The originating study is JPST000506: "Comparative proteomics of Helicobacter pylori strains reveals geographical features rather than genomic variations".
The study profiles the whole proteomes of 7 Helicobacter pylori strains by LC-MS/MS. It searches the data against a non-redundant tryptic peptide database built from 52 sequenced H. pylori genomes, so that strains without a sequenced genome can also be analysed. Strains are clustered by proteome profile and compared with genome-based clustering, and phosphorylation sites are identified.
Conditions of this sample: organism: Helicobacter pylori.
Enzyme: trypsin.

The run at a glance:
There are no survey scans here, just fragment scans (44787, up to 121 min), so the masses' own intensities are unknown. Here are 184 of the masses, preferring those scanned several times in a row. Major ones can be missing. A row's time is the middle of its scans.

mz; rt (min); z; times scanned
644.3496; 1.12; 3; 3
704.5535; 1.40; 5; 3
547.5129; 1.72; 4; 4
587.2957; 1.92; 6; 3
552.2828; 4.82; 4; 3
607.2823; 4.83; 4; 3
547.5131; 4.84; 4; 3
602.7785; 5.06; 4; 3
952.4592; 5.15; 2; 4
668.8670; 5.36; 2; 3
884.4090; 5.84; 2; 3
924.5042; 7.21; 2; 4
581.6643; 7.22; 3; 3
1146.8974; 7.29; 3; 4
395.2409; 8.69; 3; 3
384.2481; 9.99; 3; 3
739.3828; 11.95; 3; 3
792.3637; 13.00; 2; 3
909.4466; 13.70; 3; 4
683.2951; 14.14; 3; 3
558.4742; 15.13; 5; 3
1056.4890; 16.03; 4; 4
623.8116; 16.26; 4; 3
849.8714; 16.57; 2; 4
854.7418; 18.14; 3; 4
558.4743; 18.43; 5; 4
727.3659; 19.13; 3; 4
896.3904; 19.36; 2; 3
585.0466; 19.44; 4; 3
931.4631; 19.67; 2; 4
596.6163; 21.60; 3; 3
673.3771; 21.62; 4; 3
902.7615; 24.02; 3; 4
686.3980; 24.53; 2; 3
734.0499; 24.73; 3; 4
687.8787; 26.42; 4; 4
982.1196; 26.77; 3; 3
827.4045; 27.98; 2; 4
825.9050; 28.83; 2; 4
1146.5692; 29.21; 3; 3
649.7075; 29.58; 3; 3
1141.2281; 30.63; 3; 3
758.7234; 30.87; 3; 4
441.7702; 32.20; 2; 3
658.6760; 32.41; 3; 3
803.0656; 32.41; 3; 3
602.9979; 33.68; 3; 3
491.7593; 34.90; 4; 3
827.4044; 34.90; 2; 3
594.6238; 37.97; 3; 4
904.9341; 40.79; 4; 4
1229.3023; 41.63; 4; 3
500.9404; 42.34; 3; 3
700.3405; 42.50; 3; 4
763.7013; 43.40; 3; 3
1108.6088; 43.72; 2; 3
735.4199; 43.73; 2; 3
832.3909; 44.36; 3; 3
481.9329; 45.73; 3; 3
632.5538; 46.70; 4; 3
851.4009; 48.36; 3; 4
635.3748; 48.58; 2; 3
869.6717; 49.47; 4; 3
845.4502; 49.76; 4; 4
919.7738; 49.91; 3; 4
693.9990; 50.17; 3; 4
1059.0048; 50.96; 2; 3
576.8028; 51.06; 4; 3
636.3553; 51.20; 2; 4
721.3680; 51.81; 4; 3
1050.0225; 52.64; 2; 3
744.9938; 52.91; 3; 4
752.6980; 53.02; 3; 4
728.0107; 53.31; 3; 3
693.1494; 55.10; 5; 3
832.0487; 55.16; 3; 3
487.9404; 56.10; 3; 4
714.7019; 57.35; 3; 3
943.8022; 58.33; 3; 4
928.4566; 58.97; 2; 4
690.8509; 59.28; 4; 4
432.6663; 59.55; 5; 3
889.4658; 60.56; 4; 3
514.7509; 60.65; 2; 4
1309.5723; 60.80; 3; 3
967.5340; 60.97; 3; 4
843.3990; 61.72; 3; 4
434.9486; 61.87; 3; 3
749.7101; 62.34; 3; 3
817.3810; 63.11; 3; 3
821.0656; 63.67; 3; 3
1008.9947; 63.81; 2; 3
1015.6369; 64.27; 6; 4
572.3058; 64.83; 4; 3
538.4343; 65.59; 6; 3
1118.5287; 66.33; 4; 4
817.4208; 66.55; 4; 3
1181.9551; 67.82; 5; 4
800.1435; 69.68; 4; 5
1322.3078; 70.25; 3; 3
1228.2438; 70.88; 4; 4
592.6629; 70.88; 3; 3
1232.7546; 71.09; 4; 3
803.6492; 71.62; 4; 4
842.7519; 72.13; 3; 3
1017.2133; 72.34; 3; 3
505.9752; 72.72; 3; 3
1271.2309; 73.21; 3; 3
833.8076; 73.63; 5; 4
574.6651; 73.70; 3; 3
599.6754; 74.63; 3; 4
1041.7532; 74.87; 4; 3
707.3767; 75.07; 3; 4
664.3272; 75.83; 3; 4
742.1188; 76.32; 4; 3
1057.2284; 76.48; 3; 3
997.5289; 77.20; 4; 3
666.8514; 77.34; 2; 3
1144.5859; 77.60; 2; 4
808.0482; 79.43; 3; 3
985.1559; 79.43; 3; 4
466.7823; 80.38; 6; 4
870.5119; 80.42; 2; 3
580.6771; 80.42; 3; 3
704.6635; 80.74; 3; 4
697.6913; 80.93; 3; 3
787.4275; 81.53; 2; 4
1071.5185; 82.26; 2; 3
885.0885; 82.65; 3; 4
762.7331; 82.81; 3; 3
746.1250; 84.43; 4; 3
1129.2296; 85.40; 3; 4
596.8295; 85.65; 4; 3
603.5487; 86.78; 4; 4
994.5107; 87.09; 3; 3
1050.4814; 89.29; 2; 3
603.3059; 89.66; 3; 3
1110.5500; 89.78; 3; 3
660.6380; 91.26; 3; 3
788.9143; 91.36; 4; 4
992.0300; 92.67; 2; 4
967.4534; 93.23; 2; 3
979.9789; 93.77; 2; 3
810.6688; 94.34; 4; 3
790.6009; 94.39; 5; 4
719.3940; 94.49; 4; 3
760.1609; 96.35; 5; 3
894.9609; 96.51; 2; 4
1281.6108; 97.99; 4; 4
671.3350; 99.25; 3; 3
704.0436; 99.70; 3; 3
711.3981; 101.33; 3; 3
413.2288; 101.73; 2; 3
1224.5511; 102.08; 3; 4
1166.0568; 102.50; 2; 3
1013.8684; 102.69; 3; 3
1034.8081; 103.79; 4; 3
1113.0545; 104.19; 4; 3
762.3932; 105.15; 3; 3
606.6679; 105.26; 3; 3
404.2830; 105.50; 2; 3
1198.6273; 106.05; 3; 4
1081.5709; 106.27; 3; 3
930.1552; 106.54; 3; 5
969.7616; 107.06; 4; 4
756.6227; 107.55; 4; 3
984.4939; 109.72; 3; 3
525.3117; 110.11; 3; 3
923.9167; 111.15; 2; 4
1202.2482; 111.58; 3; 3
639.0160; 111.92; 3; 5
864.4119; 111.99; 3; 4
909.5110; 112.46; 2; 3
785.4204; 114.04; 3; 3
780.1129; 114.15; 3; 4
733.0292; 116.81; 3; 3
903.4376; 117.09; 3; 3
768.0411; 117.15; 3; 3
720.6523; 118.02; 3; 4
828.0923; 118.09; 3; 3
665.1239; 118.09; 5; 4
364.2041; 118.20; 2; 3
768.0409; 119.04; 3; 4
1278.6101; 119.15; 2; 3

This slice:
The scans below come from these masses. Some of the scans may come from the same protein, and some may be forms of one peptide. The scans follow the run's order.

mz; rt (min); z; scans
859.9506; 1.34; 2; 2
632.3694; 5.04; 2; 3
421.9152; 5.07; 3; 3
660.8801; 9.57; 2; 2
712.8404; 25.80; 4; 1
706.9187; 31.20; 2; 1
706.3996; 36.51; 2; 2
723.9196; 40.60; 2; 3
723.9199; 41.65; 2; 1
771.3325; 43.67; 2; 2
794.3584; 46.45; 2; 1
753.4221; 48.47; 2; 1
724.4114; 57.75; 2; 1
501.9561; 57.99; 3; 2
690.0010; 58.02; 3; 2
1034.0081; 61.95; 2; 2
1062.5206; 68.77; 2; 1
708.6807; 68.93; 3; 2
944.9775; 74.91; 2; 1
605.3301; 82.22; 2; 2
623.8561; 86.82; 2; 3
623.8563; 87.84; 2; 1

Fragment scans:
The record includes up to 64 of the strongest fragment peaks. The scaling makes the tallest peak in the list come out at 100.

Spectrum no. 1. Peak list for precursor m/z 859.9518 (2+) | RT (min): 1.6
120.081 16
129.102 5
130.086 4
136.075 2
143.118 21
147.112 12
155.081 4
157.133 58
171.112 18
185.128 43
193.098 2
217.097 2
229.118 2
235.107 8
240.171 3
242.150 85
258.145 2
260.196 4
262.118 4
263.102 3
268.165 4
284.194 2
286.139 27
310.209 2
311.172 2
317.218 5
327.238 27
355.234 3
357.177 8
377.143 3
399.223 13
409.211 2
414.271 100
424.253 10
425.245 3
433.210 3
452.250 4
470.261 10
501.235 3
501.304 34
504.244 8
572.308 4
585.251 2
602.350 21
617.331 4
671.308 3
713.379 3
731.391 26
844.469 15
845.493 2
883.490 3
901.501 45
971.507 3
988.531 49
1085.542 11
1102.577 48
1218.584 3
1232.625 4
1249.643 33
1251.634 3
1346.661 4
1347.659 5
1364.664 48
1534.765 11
Proposed peptide: ALGLDFNSGLETSPGIK
Chance of being right: 99%
Protein: Multifunctional fusion protein (trpCF, A0AAE7ARG6)
Marked peaks: 414.271 y4+, 242.150 b3+, 157.133 a2+, 1102.577 y11+, 1364.664 y13+, 901.501 y9+, 185.128 b2+, 501.304 y5+, 1249.643 y12+, 286.139 int. GLD, 327.238 a4+, 602.350 y6+, 143.118 int. LG-CO, 171.112 int. LG, 120.081 F immonium, 844.469 y8+, 399.223 int. LGLD, 147.112 y1+, 1085.542 y11-NH3+, 1534.765 y15+, 470.261 b5+, 235.107 int. DF-CO, 1347.659 y13-NH3+, 129.102 y1-H2O+, 317.218 y3+, 155.081 int. PG, 1346.661 y13-H2O+, 452.250 b5-H2O+, 260.196 y2+, 130.086 y1-NH3+, 268.165 int. PGI, 617.331 b6+, 262.118 int. FN, 1232.625 y12-NH3+, 355.234 b4+, 883.490 y9-H2O+, 433.210 int. GLDF, 263.102 int. DF, 377.143 int. DFN, 1218.584 b12+, 284.194 int. LGL, 258.145 int. SGL, 229.118 int. LD

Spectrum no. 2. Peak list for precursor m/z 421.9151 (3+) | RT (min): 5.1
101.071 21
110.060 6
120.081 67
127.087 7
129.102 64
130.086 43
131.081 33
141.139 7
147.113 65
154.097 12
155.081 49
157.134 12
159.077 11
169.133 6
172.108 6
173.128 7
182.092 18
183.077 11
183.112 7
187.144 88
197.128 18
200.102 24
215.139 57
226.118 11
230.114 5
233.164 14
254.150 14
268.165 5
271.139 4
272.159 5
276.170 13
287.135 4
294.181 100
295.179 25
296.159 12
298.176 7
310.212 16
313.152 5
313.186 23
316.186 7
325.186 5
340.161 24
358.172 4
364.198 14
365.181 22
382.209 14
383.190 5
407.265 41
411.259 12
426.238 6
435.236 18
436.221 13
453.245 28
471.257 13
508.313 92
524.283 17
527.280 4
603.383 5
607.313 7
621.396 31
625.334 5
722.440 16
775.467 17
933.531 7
Proposed peptide: QALSAATLTLFK
Chance of being right: 99%
Protein: UPF0174 protein HP_1588 (HP_1588, O26107) (or a close relative)
Marked peaks: 294.181 y2+, 508.313 y4+, 187.144 int. TL-CO, 120.081 F immonium, 147.113 y1+, 129.102 y1-H2O+, 215.139 int. TL, 130.086 y1-NH3+, 407.265 y3+, 131.081 int. SA-CO, 621.396 y5+, 453.245 b5-H2O+, 295.179 b3-H2O+, 200.102 b2+, 313.186 b3+, 101.071 a1+, 197.128 int. TL-H2O, 182.092 b2-H2O+, 524.283 b6-H2O+, 775.467 y7-H2O+, 722.440 y6+, 254.150 int. ALS-H2O, 382.209 b4-H2O+, 276.170 y2-H2O+, 471.257 b5+, 296.159 b3-NH3+, 183.077 b2-NH3+, 159.077 int. SA, 298.176 int. TLT-H2O, 316.186 int. TLT, 933.531 y9-H2O+, 172.108 a2+, 272.159 int. ALS, 625.334 b7-H2O+, 603.383 y5-H2O+, 230.114 int. SAA, 383.190 b4-NH3+

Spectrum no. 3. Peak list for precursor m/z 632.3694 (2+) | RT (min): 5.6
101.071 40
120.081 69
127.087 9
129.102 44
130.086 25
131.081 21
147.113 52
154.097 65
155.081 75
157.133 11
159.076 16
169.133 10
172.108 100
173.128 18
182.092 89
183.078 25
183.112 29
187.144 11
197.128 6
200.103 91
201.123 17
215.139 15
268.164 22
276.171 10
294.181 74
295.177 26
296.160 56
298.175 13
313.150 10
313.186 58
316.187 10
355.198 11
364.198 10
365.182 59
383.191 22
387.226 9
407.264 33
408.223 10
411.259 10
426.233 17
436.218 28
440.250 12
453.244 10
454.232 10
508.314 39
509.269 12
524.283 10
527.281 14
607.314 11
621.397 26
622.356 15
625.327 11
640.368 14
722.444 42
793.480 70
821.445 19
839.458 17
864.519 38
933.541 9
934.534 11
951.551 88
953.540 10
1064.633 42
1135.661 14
Same neutral mass as scan 2, at another charge. The peaks in common include scan 2's b2+, b3+, y1+, y2+, y3+, y4+, y5+ and y6+.
Proposed peptide: QALSAATLTLFK
Chance of being right: 99%
Protein: UPF0174 protein HP_1588 (HP_1588, O26107) (or a close relative)
Marked peaks: 172.108 a2+, 200.103 b2+, 182.092 b2-H2O+, 951.551 y9+, 294.181 y2+, 793.480 y7+, 120.081 F immonium, 313.186 b3+, 296.160 b3-NH3+, 147.113 y1+, 129.102 y1-H2O+, 722.444 y6+, 1064.633 y10+, 101.071 a1+, 508.314 y4+, 864.519 y8+, 407.264 y3+, 183.112 int. LS-H2O, 295.177 b3-H2O+, 621.397 y5+, 183.078 b2-NH3+, 130.086 y1-NH3+, 383.191 b4-NH3+, 131.081 int. SA-CO, 173.128 int. LS-CO, 839.458 b9-H2O+, 201.123 int. LS, 159.076 int. SA, 215.139 int. TL, 1135.661 y11+, 298.175 int. TLT-H2O, 625.327 b7-H2O+, 187.144 int. TL-CO, 276.171 y2-H2O+, 316.187 int. TLT, 454.232 b5-NH3+, 524.283 b6-H2O+, 453.244 b5-H2O+, 387.226 int. ATLT, 933.541 y9-H2O+, 197.128 int. TL-H2O

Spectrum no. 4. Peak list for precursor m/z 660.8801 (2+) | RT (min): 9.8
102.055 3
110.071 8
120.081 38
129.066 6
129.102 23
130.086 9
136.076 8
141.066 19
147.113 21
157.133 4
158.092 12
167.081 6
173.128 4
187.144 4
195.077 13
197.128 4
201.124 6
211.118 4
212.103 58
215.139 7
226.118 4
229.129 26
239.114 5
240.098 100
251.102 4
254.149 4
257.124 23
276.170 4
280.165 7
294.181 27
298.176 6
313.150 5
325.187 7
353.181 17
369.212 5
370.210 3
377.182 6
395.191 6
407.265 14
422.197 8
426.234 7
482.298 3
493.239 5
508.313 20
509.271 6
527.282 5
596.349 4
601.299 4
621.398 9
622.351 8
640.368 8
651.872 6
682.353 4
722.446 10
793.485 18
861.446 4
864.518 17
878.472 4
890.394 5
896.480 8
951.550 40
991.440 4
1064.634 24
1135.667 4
Against scan 3, this peptide measures about 57.02 Da heavier. Shared peaks include that scan's y4+, y5+, y6+, y7+, y8+, y9+, y10+ and y11+. Moved by the same mass: scan 3's b2+ to 257.124, b3+ to 370.210.
Proposed peptide: [+57.0215]-QALSAATLTLFK
Chance of being right: 60%
Protein: UPF0174 protein HP_1588 (HP_1588, O26107) (or a close relative), if the peptide is right
Marked peaks: 240.098 b2-NH3+, 951.550 y9+, 120.081 F immonium, 294.181 y2+, 229.129 a2+, 1064.634 y10+, 129.102 y1-H2O+, 257.124 b2+, 147.113 y1+, 508.313 y4+, 793.485 y7+, 864.518 y8+, 353.181 b3-NH3+, 407.265 y3+, 158.092 a1+, 722.446 y6+, 130.086 y1-NH3+, 621.398 y5+, 896.480 b9-H2O+, 215.139 int. TL, 201.124 int. LS, 651.872 prec-H2O++, 239.114 b2-H2O+, 173.128 int. LS-CO, 682.353 b7-H2O+, 197.128 int. TL-H2O, 187.144 int. TL-CO, 276.170 y2-H2O+, 1135.667 y11+, 370.210 b3+

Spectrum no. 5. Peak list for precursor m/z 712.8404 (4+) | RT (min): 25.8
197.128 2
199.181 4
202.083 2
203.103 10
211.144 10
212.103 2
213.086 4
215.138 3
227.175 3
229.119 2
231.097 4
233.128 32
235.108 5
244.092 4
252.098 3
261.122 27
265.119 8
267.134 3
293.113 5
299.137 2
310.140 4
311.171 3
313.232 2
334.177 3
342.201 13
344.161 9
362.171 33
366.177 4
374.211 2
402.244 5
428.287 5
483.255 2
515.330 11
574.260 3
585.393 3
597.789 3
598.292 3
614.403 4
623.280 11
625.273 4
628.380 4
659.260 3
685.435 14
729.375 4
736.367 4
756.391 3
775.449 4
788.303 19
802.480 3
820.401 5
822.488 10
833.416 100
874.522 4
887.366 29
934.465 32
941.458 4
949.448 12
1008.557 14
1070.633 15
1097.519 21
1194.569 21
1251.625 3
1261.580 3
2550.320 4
Proposed peptide: DFC[+57.0215]VHEVPLYEFSN[+0.9840]TGEHAVIQVR selected as M+1
Chance of being right: 50%
Runners-up: DFC[+57.0215]VHEVPLYEFSNTGEHAVIQVR selected as M+2 [35%]
Protein: tRNA pseudouridine synthase D (truD, P55985)
Marked peaks (first sequence): 887.366 b7+, 1097.519 b9+, 788.303 b6+, 1008.557 y9+, 685.435 y6+, 515.330 y4+, 822.488 y7+, 235.108 a2+, 402.244 y3+, 614.403 y5+, 366.177 int. VHE, 659.260 b5+, 374.211 int. PLY

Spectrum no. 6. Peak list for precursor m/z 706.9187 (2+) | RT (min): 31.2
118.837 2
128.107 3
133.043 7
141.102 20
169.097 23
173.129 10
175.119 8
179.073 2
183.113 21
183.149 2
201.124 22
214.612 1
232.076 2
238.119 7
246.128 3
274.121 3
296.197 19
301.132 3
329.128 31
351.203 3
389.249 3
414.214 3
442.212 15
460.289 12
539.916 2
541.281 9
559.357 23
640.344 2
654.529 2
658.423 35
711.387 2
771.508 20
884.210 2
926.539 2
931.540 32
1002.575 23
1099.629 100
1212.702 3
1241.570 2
Proposed peptide: VTIPAC[+57.0215]IVVATLR
Chance of being right: 99%
Protein: UPF0174 protein HP_1588 (HP_1588, O26107) (or a close relative)
Marked peaks: 1099.629 y10+, 658.423 y6+, 931.540 y8+, 329.128 int. PAC[+57.0215], 169.097 int. PA, 559.357 y5+, 1002.575 y9+, 201.124 b2+, 183.113 b2-H2O+, 771.508 y7+, 141.102 int. PA-CO, 296.197 b3-H2O+, 442.212 int. IPAC[+57.0215], 460.289 y4+, 173.129 a2+, 541.281 int. PAC[+57.0215]IV, 175.119 y1+, 133.043 C(cam) immonium, 1212.702 y11+, 246.128 int. C[+57.0215]I-CO, 389.249 y3+, 274.121 int. C[+57.0215]I, 640.344 int. PAC[+57.0215]IVV, 232.076 int. AC[+57.0215]

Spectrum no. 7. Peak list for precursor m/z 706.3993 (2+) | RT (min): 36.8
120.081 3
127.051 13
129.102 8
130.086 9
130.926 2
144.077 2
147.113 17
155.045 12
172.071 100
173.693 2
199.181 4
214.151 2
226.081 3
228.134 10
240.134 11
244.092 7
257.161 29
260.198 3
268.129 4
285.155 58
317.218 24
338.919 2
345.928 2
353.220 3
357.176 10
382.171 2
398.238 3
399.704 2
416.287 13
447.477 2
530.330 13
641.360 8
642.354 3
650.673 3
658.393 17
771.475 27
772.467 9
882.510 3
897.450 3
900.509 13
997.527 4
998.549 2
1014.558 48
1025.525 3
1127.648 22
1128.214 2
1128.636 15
Proposed peptide: GNILNELQNVGLK
Chance of being right: 99%
Protein: Carbamoyl phosphate synthase small chain (carA, A0ABD7CDD1)
Marked peaks: 172.071 b2+, 285.155 b3+, 1014.558 y9+, 257.161 a3+, 771.475 y7+, 317.218 y3+, 1127.648 y10+, 147.113 y1+, 658.393 y6+, 1128.636 y10+ isotope, 530.330 y5+, 416.287 y4+, 900.509 y8+, 155.045 b2-NH3+, 228.134 int. NI, 357.176 int. LNE, 772.467 y7+ isotope, 130.086 y1-NH3+, 129.102 y1-H2O+, 641.360 y6-NH3+, 244.092 int. NE, 997.527 y9-NH3+, 268.129 b3-NH3+, 882.510 y8-H2O+, 260.198 y2+, 642.354 y6-NH3+ isotope, 226.081 int. NE-H2O, 398.238 b4+, 144.077 a2+

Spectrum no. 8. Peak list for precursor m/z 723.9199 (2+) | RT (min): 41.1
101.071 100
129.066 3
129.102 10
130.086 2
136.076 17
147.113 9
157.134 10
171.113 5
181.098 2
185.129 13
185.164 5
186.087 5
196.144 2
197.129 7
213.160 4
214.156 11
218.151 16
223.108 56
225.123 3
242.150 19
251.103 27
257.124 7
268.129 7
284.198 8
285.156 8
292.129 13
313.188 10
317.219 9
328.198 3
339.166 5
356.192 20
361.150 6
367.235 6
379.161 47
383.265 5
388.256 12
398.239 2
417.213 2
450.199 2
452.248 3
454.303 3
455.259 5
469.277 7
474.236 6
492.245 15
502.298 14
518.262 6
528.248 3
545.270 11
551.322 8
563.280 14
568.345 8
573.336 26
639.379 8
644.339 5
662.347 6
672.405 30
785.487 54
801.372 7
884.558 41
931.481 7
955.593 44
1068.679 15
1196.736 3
Proposed peptide: SYQLAVIVANAVAK
Chance of being right: 99%
Protein: UPF0174 protein HP_1588 (HP_1588, O26107) (or a close relative)
Marked peaks: 101.071 Q immonium, 223.108 a2+, 785.487 y8+, 379.161 b3+, 955.593 y10+, 884.558 y9+, 672.405 y7+, 251.103 b2+, 573.336 y6+, 356.192 int. VANA, 242.150 int. QL, 136.076 Y immonium, 218.151 y2+, 1068.679 y11+, 492.245 b4+, 502.298 y5+, 563.280 b5+, 185.129 int. LA, 292.129 int. YQ, 388.256 y4+, 214.156 int. QL-CO, 545.270 b5-H2O+, 157.134 int. LA-CO, 129.102 y1-H2O+, 313.188 int. QLA, 147.113 y1+, 317.219 y3+, 284.198 int. LAV, 285.156 int. VAN, 257.124 int. ANA, 474.236 b4-H2O+, 662.347 b6+, 361.150 b3-H2O+, 185.164 int. VI-CO, 186.087 int. AN, 383.265 int. AVIV, 644.339 b6-H2O+, 171.113 int. AV, 213.160 int. VI, 1196.736 y12+, 130.086 y1-NH3+, 398.239 int. IVAN

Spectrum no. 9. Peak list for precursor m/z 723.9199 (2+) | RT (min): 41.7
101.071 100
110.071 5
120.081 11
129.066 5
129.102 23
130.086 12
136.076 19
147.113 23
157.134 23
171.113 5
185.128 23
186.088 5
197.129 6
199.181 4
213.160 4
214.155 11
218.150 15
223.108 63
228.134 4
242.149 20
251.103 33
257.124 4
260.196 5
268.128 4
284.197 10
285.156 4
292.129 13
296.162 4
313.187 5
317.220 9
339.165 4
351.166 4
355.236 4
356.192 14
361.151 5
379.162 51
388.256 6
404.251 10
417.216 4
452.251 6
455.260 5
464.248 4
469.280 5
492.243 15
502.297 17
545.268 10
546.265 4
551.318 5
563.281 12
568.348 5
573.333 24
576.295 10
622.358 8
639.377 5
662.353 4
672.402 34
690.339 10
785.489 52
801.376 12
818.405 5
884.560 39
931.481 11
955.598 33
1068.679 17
The same precursor as scan 8. Shared peaks include that scan's y4+, y5+, y6+, y7+, y8+, y9+, y10+ and y11+.
Proposed peptide: SYQLAVIVANAVAK
Chance of being right: 99%
Protein: UPF0174 protein HP_1588 (HP_1588, O26107) (or a close relative)
Marked peaks: 101.071 Q immonium, 223.108 a2+, 785.489 y8+, 379.162 b3+, 884.560 y9+, 672.402 y7+, 955.598 y10+, 251.103 b2+, 573.333 y6+, 157.134 int. LA-CO, 185.128 int. LA, 129.102 y1-H2O+, 147.113 y1+, 242.149 int. QL, 136.076 Y immonium, 1068.679 y11+, 502.297 y5+, 492.243 b4+, 218.150 y2+, 356.192 int. VANA, 292.129 int. YQ, 563.281 b5+, 130.086 y1-NH3+, 214.155 int. QL-CO, 545.268 b5-H2O+, 284.197 int. LAV, 317.220 y3+, 388.256 y4+, 186.088 int. AN, 171.113 int. AV, 313.187 int. QLA, 361.151 b3-H2O+, 213.160 int. VI, 662.353 b6+, 285.156 int. VAN, 257.124 int. ANA, 464.248 a4+, 351.166 a3+, 546.265 b5-NH3+

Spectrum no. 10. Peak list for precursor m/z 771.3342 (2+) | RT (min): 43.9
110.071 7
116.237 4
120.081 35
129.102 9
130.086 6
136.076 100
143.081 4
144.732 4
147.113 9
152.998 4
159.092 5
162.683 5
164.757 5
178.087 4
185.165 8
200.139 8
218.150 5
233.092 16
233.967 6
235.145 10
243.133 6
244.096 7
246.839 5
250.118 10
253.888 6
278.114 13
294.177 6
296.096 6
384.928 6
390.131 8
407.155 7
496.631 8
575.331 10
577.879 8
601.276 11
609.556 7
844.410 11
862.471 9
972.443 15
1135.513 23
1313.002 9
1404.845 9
Proposed peptide: YNEYELEC[+57.0215]FFK
Chance of being right: 99%
Protein: Restriction endonuclease (C2R92_00835, A0A2T6SZ62)
Marked peaks: 136.076 Y immonium, 120.081 F immonium, 1135.513 y8+, 972.443 y7+, 278.114 b2+, 601.276 y4+, 250.118 a2+, 147.113 y1+, 129.102 y1-H2O+, 390.131 b3-NH3+, 407.155 b3+, 244.096 int. NE, 294.177 y2+, 130.086 y1-NH3+, 243.133 int. EL

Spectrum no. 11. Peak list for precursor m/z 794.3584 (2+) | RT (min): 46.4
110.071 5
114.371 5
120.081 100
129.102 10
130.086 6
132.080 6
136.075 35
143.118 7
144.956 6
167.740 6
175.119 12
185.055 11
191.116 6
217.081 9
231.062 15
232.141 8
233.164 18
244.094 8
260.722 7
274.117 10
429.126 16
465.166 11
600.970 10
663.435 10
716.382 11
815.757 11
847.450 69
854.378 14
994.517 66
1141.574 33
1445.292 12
Proposed peptide: DDESFFSC[+57.0215]AGILAR
Chance of being right: 90%
Protein: Carbamoyl phosphate synthase small chain (carA, A0ABD7CDD1)
Marked peaks: 120.081 F immonium, 847.450 y8+, 994.517 y9+, 429.126 b4-H2O+, 231.062 b2+, 175.119 y1+, 217.081 int. ES

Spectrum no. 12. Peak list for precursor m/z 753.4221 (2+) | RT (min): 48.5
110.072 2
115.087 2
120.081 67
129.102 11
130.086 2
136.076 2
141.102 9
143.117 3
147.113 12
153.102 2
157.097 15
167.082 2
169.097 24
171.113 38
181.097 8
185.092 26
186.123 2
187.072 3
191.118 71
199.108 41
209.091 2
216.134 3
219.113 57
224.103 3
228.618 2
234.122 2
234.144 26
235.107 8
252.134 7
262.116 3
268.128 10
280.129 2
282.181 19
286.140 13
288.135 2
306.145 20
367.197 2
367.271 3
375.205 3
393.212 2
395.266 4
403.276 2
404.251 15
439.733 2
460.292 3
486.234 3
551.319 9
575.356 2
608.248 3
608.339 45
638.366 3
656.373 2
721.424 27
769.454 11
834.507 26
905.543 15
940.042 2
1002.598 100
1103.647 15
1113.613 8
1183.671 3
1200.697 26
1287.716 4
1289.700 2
Proposed peptide: AFSPTPALLGFGISK
Chance of being right: 99%
Protein: Tryptophan synthase alpha chain (trpA, A0A518YDP9)
Marked peaks: 1002.598 y10+, 191.118 a2+, 120.081 F immonium, 219.113 b2+, 608.339 y6+, 199.108 int. PT, 171.113 int. LG, 721.424 y7+, 185.092 int. SP, 1200.697 y12+, 234.144 y2+, 834.507 y8+, 169.097 int. PA, 306.145 b3+, 282.181 int. PAL, 157.097 int. SP-CO, 1103.647 y11+, 905.543 y9+, 404.251 y4+, 286.140 int. SPT, 147.113 y1+, 129.102 y1-H2O+, 268.128 int. SPT-H2O, 551.319 y5+, 141.102 int. PA-CO, 181.097 int. PT-H2O, 235.107 int. FS, 395.266 int. PALL, 143.117 int. LG-CO, 1183.671 y12-NH3+, 375.205 int. LGFG, 262.116 int. GFG, 216.134 y2-H2O+, 486.234 b5-H2O+, 288.135 b3-H2O+, 130.086 y1-NH3+, 367.197 int. PTPA, 167.082 int. SP-H2O

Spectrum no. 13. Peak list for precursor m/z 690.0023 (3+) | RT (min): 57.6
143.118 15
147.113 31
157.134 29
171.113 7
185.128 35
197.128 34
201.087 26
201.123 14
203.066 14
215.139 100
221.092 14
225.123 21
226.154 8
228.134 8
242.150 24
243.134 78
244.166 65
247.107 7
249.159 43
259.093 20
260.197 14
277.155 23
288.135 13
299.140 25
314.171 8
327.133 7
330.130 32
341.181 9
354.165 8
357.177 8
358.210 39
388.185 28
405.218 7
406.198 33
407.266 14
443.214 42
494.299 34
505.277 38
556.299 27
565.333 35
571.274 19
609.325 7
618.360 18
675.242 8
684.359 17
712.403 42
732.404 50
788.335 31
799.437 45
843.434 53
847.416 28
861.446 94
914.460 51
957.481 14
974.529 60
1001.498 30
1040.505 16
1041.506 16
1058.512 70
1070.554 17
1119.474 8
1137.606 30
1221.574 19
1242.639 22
Proposed peptide: IAEELQYYGSN[+0.9840]SFASFIK
Chance of being right: 99%
Protein: UPF0174 protein HP_1588 (HP_1588, O26107) (or a close relative)
Marked peaks: 1058.512 y10+, 914.460 y8+, 799.437 y7+, 443.214 b4+, 712.403 y6+, 565.333 y5+, 185.128 b2+, 494.299 y4+, 330.130 int. AEE, 147.113 y1+, 1001.498 y9+, 157.134 a2+, 847.416 b7+, 556.299 b5+, 1221.574 y11+, 684.359 b6+, 1041.506 y10-H2O+ isotope, 1040.505 y10-H2O+, 407.266 y3+, 260.197 y2+, 314.171 b3+, 405.218 int. LQY

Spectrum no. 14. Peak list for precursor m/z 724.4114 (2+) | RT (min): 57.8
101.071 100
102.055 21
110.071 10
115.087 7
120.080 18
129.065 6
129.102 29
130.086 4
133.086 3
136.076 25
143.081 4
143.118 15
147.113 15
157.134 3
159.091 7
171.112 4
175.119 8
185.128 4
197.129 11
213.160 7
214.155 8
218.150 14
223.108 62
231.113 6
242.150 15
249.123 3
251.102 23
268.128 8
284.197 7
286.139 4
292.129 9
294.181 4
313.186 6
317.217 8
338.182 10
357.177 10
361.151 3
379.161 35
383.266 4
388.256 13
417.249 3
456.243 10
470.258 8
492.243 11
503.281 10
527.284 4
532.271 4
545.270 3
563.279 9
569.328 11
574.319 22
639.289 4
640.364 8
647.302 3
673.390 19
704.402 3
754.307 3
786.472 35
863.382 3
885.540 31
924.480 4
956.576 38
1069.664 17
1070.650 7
Proposed peptide: SYQLAVIVADAVAK
Chance of being right: 99%
Protein: UPF0174 protein HP_1588 (HP_1588, O26107) (or a close relative)
Marked peaks: 101.071 Q immonium, 223.108 a2+, 956.576 y10+, 786.472 y8+, 379.161 b3+, 885.540 y9+, 129.102 y1-H2O+, 136.076 Y immonium, 251.102 b2+, 574.319 y6+, 673.390 y7+, 1069.664 y11+, 242.150 int. QL, 147.113 y1+, 143.118 int. AV-CO, 218.150 y2+, 388.256 y4+, 492.243 b4+, 503.281 y5+, 357.177 int. VADA, 292.129 int. YQ, 563.279 b5+, 214.155 int. QL-CO, 317.217 y3+, 284.197 int. LAV, 1070.650 y11+ isotope, 213.160 int. VI, 313.186 int. QLA, 185.128 int. LA, 171.112 int. AV, 286.139 int. VAD, 130.086 y1-NH3+, 383.266 int. AVIV, 361.151 b3-H2O+, 545.270 b5-H2O+, 157.134 int. LA-CO

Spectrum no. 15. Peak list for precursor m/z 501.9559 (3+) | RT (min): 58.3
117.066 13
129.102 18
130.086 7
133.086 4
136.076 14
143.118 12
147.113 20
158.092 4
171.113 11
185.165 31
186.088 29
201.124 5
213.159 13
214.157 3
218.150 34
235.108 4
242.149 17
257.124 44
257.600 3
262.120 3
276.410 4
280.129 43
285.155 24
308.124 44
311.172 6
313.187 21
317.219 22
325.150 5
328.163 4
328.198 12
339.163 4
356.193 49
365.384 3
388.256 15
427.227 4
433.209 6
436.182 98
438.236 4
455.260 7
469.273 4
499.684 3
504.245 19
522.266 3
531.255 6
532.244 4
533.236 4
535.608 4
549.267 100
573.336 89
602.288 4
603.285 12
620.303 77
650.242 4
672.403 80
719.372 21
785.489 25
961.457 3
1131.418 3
Relative to scan 8, the neutral mass is about 57.02 Da heavier. Shared peaks include scan 8's y1+, y2+, y3+, y4+, y6+, y7+ and y8+. Shifted by that mass: that scan's b2+ to 308.124, b3+ to 436.182, b4+ to 549.267, b5+ to 620.303, b6+ to 719.372.
Proposed peptide: [+57.0215]-SYQLAVIVANAVAK
Chance of being right: 70%
Protein: UPF0174 protein HP_1588 (HP_1588, O26107) (or a close relative), if the peptide is right
Marked peaks: 549.267 b4+, 436.182 b3+, 573.336 y6+, 672.403 y7+, 620.303 b5+, 356.193 int. VANA, 257.124 int. ANA, 308.124 b2+, 280.129 a2+, 218.150 y2+, 185.165 int. VI-CO, 186.088 int. AN, 785.489 y8+, 285.155 int. VAN, 317.219 y3+, 719.372 b6+, 313.187 int. QLA, 147.113 y1+, 129.102 y1-H2O+, 242.149 int. QL, 388.256 y4+, 136.076 Y immonium, 213.159 int. VI, 117.066 a1+, 143.118 int. AV-CO, 171.113 int. AV, 130.086 y1-NH3+, 531.255 b4-H2O+, 201.124 y2-NH3+, 602.288 b5-H2O+, 158.092 int. AN-CO, 532.244 b4-NH3+, 214.157 int. QL-CO

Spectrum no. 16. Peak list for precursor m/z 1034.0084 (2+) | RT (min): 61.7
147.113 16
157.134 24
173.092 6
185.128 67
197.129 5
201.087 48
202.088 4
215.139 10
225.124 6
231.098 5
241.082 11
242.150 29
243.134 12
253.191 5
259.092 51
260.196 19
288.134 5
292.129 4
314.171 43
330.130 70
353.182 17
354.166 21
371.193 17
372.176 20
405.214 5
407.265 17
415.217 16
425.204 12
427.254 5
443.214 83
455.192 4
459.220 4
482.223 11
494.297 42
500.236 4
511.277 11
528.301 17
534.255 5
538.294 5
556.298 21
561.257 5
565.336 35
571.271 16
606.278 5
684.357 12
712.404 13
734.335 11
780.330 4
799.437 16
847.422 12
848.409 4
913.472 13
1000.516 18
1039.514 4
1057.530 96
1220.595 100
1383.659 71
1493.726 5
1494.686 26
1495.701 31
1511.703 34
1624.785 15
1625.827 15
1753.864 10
Compared with scan 13, the neutral mass is about 0.98 Da lighter. Recurring here: that scan's b7+, y1+, y2+, y3+, y4+, y5+, y6+ and y7+. Moved by the same mass: that scan's y8+ to 913.472, y9+ to 1000.516, y10+ to 1057.530, y11+ to 1220.595.
Proposed peptide: IAEELQYYGSNSFASFIK
Chance of being right: 99%
Protein: UPF0174 protein HP_1588 (HP_1588, O26107) (or a close relative)
Marked peaks: 1220.595 y11+, 1057.530 y10+, 443.214 b4+, 1383.659 y12+, 330.130 int. AEE, 185.128 b2+, 259.092 int. EE, 201.087 int. AE, 314.171 b3+, 494.297 y4+, 565.336 y5+, 1511.703 y13+, 1495.701 y13-NH3+ isotope, 242.150 int. LQ, 1494.686 y13-NH3+, 157.134 a2+, 556.298 b5+, 354.166 int. EEL-H2O, 372.176 int. EEL, 260.196 y2+, 1000.516 y9+, 528.301 a5+, 407.265 y3+, 353.182 int. ELQ-H2O, 371.193 int. ELQ, 799.437 y7+, 415.217 a4+, 147.113 y1+, 712.404 y6+, 913.472 y8+, 684.357 b6+, 847.422 b7+, 425.204 b4-H2O+, 243.134 int. EL, 241.082 int. EE-H2O, 215.139 int. EL-CO, 225.124 int. EL-H2O, 173.092 int. AE-CO, 405.214 int. LQY, 534.255 int. ELQY, 231.098 int. EE-CO, 500.236 int. EELQ, 1039.514 y10-H2O+, 292.129 int. QY, 455.192 int. QYY, 202.088 int. AE isotope

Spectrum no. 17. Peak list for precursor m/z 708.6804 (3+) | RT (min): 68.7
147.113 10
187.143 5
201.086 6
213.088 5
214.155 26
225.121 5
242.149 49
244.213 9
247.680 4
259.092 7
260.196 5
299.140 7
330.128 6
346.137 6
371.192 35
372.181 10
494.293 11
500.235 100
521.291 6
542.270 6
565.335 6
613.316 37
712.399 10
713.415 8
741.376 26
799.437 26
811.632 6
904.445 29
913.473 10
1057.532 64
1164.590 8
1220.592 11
Relative to scan 16, this peptide measures about 57.02 Da heavier. Recurring here: that scan's y2+, y4+, y5+, y6+, y7+, y8+, y10+ and y11+. Shifted by that mass: scan 16's b2+ to 242.149, b3+ to 371.192, b4+ to 500.235, b5+ to 613.316, b6+ to 741.376.
Proposed peptide: [+57.0215]-IAEELQYYGSNSFASFIK
Chance of being right: 75%
Protein: UPF0174 protein HP_1588 (HP_1588, O26107) (or a close relative), if the peptide is right
Marked peaks: 500.235 b4+, 1057.532 y10+, 242.149 b2+, 613.316 b5+, 371.192 b3+, 904.445 b7+, 741.376 b6+, 214.155 a2+, 799.437 y7+, 494.293 y4+, 1220.592 y11+, 712.399 y6+, 372.181 int. EEL, 147.113 y1+, 913.473 y8+, 259.092 int. EE, 346.137 int. GSNS, 565.335 y5+, 330.128 int. AEE, 201.086 int. AE, 260.196 y2+

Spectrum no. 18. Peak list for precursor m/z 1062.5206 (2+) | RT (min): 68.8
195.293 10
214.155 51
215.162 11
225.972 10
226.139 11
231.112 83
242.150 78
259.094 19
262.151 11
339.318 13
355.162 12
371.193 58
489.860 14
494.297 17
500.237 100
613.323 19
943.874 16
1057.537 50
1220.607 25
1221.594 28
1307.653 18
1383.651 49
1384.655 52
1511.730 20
Proposed peptide: [+57.0215]-IAEELQYYGSNSFASFIK
Chance of being right: 40%
Protein: UPF0174 protein HP_1588 (HP_1588, O26107) (or a close relative), if the peptide is right
Marked peaks: 500.237 b4+, 242.150 b2+, 371.193 b3+, 1384.655 y12+ isotope, 214.155 a2+, 1057.537 y10+, 1383.651 y12+, 1221.594 y11+ isotope, 1220.607 y11+, 1511.730 y13+, 613.323 b5+, 259.094 int. EE, 494.297 y4+, 215.162 a2+ isotope

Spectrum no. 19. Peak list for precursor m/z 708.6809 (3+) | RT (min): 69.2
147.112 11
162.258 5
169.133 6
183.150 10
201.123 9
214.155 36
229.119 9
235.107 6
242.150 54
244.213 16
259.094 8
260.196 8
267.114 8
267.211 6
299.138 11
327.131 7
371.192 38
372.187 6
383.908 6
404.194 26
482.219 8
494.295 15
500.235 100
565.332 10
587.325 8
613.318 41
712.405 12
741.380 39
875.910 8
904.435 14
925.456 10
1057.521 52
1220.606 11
Relative to scan 16, this peptide measures about 57.02 Da heavier. Recurring here: that scan's y1+, y2+, y4+, y5+, y6+, y10+ and y11+. Moved by the same mass: that scan's b2+ to 242.150, b3+ to 371.192, b4+ to 500.235, b5+ to 613.318, b6+ to 741.380.
Proposed peptide: [+57.0215]-IAEELQYYGSNSFASFIK
Chance of being right: 75%
Protein: UPF0174 protein HP_1588 (HP_1588, O26107) (or a close relative), if the peptide is right
Marked peaks: 500.235 b4+, 242.150 b2+, 1057.521 y10+, 613.318 b5+, 741.380 b6+, 371.192 b3+, 214.155 a2+, 494.295 y4+, 904.435 b7+, 712.405 y6+, 1220.606 y11+, 147.112 y1+, 299.138 int. YY-CO, 565.332 y5+, 259.094 int. EE, 260.196 y2+, 482.219 b4-H2O+, 327.131 int. YY, 235.107 int. SF

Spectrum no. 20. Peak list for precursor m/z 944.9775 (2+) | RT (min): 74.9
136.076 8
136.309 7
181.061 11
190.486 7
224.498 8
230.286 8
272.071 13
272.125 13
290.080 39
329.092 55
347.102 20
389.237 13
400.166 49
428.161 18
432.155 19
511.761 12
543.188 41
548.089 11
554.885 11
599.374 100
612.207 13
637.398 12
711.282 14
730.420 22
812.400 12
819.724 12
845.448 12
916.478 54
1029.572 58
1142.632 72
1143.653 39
Proposed peptide: EC[+57.0215]GVDSVLIADMPLIEK
Chance of being right: 99%
Protein: Tryptophan synthase alpha chain (trpA, A0A518YDP9)
Marked peaks: 599.374 y5+, 1142.632 y10+, 1029.572 y9+, 329.092 b3-H2O+, 916.478 y8+, 543.188 b5-H2O+, 290.080 b2+, 1143.653 y10+ isotope, 730.420 y6+, 347.102 b3+, 432.155 int. C[+57.0215]GVD, 428.161 b4-H2O+, 272.125 int. GVD, 389.237 y3+, 272.071 b2-H2O+, 845.448 y7+

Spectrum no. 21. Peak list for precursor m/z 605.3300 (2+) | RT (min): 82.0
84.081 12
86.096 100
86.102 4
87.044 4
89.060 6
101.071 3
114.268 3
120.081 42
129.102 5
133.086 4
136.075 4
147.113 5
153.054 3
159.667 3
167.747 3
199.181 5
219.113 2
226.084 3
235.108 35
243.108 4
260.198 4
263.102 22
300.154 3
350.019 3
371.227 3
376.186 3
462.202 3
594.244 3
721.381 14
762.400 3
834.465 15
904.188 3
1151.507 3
Proposed peptide: DFIIDAFQIK
Chance of being right: 70%
Runners-up: DFIIDAFQLK [30%]
Protein: Multifunctional fusion protein (trpCF, A0AAE7ARG6)
Marked peaks (first sequence): 86.096 L/I immonium, 120.081 F immonium, 235.108 a2+, 263.102 b2+, 834.465 y7+, 721.381 y6+, 84.081 K-NH3 immonium, 129.102 y1-H2O+, 147.113 y1+, 260.198 y2+, 371.227 y3-NH3+, 101.071 Q immonium, 300.154 int. IDA, 376.186 b3+, 462.202 int. DAFQ, 219.113 int. AF

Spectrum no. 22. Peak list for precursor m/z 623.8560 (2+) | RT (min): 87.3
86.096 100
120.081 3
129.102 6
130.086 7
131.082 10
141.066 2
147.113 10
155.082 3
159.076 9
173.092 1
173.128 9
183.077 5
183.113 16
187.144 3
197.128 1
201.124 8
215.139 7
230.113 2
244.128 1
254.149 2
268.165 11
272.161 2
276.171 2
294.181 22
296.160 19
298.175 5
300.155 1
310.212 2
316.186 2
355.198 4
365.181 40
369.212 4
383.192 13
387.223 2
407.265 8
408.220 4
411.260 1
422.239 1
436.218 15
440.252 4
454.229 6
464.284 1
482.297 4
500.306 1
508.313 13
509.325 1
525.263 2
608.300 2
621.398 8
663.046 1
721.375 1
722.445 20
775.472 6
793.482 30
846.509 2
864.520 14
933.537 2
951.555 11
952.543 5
Against scan 2, the neutral mass is about 17.03 Da lighter. The peaks in common include that scan's y1+, y2+, y3+, y4+, y5+ and y6+. Shifted by that mass: that scan's b2+ to 183.077, b3+ to 296.160, b5+ to 454.229.
Proposed peptide: [-17.0265]-QALSAATLTLFK
Chance of being right: 99%
Protein: UPF0174 protein HP_1588 (HP_1588, O26107) (or a close relative)
Marked peaks: 86.096 L/I immonium, 365.181 b4-H2O+, 793.482 y7+, 294.181 y2+, 722.445 y6+, 296.160 b3+, 183.113 int. LS-H2O, 436.218 b5-H2O+, 864.520 y8+, 383.192 b4+, 508.313 y4+, 951.555 y9+, 268.165 a3+, 147.113 y1+, 131.082 int. SA-CO, 159.076 int. SA, 173.128 int. LS-CO, 407.265 y3+, 201.124 int. LS, 621.398 y5+, 215.139 int. TL, 130.086 y1-NH3+, 129.102 y1-H2O+, 775.472 y7-H2O+, 454.229 b5+, 183.077 b2+, 952.543 y9+ isotope, 298.175 int. TLT-H2O, 355.198 a4+, 120.081 F immonium, 187.144 int. TL-CO, 155.082 a2+, 316.186 int. TLT, 525.263 b6+, 254.149 int. ALS-H2O, 608.300 b7-H2O+, 230.113 int. SAA, 276.171 y2-H2O+, 933.537 y9-H2O+, 387.223 int. ATLT, 272.161 int. ALS, 846.509 y8-H2O+, 141.066 int. SA-H2O, 509.325 y4+ isotope, 173.092 int. AT, 197.128 int. TL-H2O, 244.128 int. AAT

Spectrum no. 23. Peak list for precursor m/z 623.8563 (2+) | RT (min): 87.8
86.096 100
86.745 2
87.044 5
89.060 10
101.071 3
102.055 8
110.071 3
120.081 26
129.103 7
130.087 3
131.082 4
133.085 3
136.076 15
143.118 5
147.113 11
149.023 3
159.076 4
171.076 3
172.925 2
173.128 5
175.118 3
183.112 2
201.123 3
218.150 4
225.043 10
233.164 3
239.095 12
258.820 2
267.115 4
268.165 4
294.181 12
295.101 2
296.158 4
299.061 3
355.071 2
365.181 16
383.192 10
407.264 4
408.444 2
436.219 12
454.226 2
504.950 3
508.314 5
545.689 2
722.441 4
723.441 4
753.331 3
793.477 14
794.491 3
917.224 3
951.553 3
The same precursor as scan 22. Shared peaks include that scan's b5+, y1+, y2+, y3+, y4+, y6+, y7+ and y9+.
Proposed peptide: [-17.0265]-QALSAATLTLFK
Chance of being right: 99%
Protein: UPF0174 protein HP_1588 (HP_1588, O26107) (or a close relative)
Marked peaks: 86.096 L/I immonium, 120.081 F immonium, 365.181 b4-H2O+, 793.477 y7+, 436.219 b5-H2O+, 294.181 y2+, 147.113 y1+, 383.192 b4+, 129.103 y1-H2O+, 173.128 int. LS-CO, 508.314 y4+, 131.082 int. SA-CO, 407.264 y3+, 268.165 a3+, 159.076 int. SA, 296.158 b3+, 722.441 y6+, 201.123 int. LS, 951.553 y9+, 794.491 y7+ isotope, 101.071 Q immonium, 130.087 y1-NH3+, 454.226 b5+, 183.112 int. LS-H2O

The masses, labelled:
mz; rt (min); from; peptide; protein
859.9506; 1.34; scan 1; ALGLDFNSGLETSPGIK; trpCF
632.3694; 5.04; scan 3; QALSAATLTLFK; HP_1588 (or a close relative)
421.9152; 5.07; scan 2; QALSAATLTLFK; HP_1588 (or a close relative)
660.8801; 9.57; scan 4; [+57.0215]-QALSAATLTLFK (uncertain); HP_1588 (or a close relative), if the peptide is right
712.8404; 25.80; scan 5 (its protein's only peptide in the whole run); DFC[+57.0215]VHEVPLYEFSN[+0.9840]TGEHAVIQVR selected as M+1 (uncertain); truD (rests on one peptide)
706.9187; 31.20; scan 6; VTIPAC[+57.0215]IVVATLR; HP_1588 (or a close relative)
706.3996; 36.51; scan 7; GNILNELQNVGLK; carA
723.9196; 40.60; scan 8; SYQLAVIVANAVAK; HP_1588 (or a close relative)
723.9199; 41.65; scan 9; SYQLAVIVANAVAK; HP_1588 (or a close relative)
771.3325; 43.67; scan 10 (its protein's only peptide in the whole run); YNEYELEC[+57.0215]FFK; Restriction endonuclease (A0A2T6SZ62) (rests on one peptide)
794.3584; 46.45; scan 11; DDESFFSC[+57.0215]AGILAR; carA
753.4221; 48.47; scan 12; AFSPTPALLGFGISK; trpA
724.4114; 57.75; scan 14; SYQLAVIVADAVAK; HP_1588 (or a close relative)
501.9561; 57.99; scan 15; [+57.0215]-SYQLAVIVANAVAK (uncertain); HP_1588 (or a close relative), if the peptide is right
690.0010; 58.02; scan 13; IAEELQYYGSN[+0.9840]SFASFIK; HP_1588 (or a close relative)
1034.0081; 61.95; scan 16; IAEELQYYGSNSFASFIK; HP_1588 (or a close relative)
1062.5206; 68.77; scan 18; [+57.0215]-IAEELQYYGSNSFASFIK (only a guess); HP_1588 (or a close relative), if the peptide is right
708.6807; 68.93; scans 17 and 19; [+57.0215]-IAEELQYYGSNSFASFIK (uncertain); HP_1588 (or a close relative), if the peptide is right
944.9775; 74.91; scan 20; EC[+57.0215]GVDSVLIADMPLIEK; trpA
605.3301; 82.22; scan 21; DFIIDAFQIK (I or L uncertain); trpCF
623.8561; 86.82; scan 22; [-17.0265]-QALSAATLTLFK; HP_1588 (or a close relative)
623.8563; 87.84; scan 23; [-17.0265]-QALSAATLTLFK; HP_1588 (or a close relative)

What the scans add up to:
- Scans 1 and 21: 2 peptides of Multifunctional fusion protein (trpCF, A0AAE7ARG6). These scans cover residues 112-121 and 421-437 of its 452 residues.
- Scans 2, 3, 6, 8, 9, 13, 14, 16, 22 and 23: 5 peptides of UPF0174 protein HP_1588 (HP_1588, O26107). These scans cover residues 61-78, 147-158, 164-177 and 223-235 of its 253 residues. Each could also come from a close relative. Scans 4, 15, 17, 18 and 19 may belong here too.
- Scans 7 and 11: 2 peptides of Carbamoyl phosphate synthase small chain (carA, A0ABD7CDD1). These scans cover residues 66-79 and 198-210 of its 375 residues.
- Scans 12 and 20: 2 peptides of Tryptophan synthase alpha chain (trpA, A0A518YDP9). These scans cover residues 118-134 and 200-214 of its 262 residues.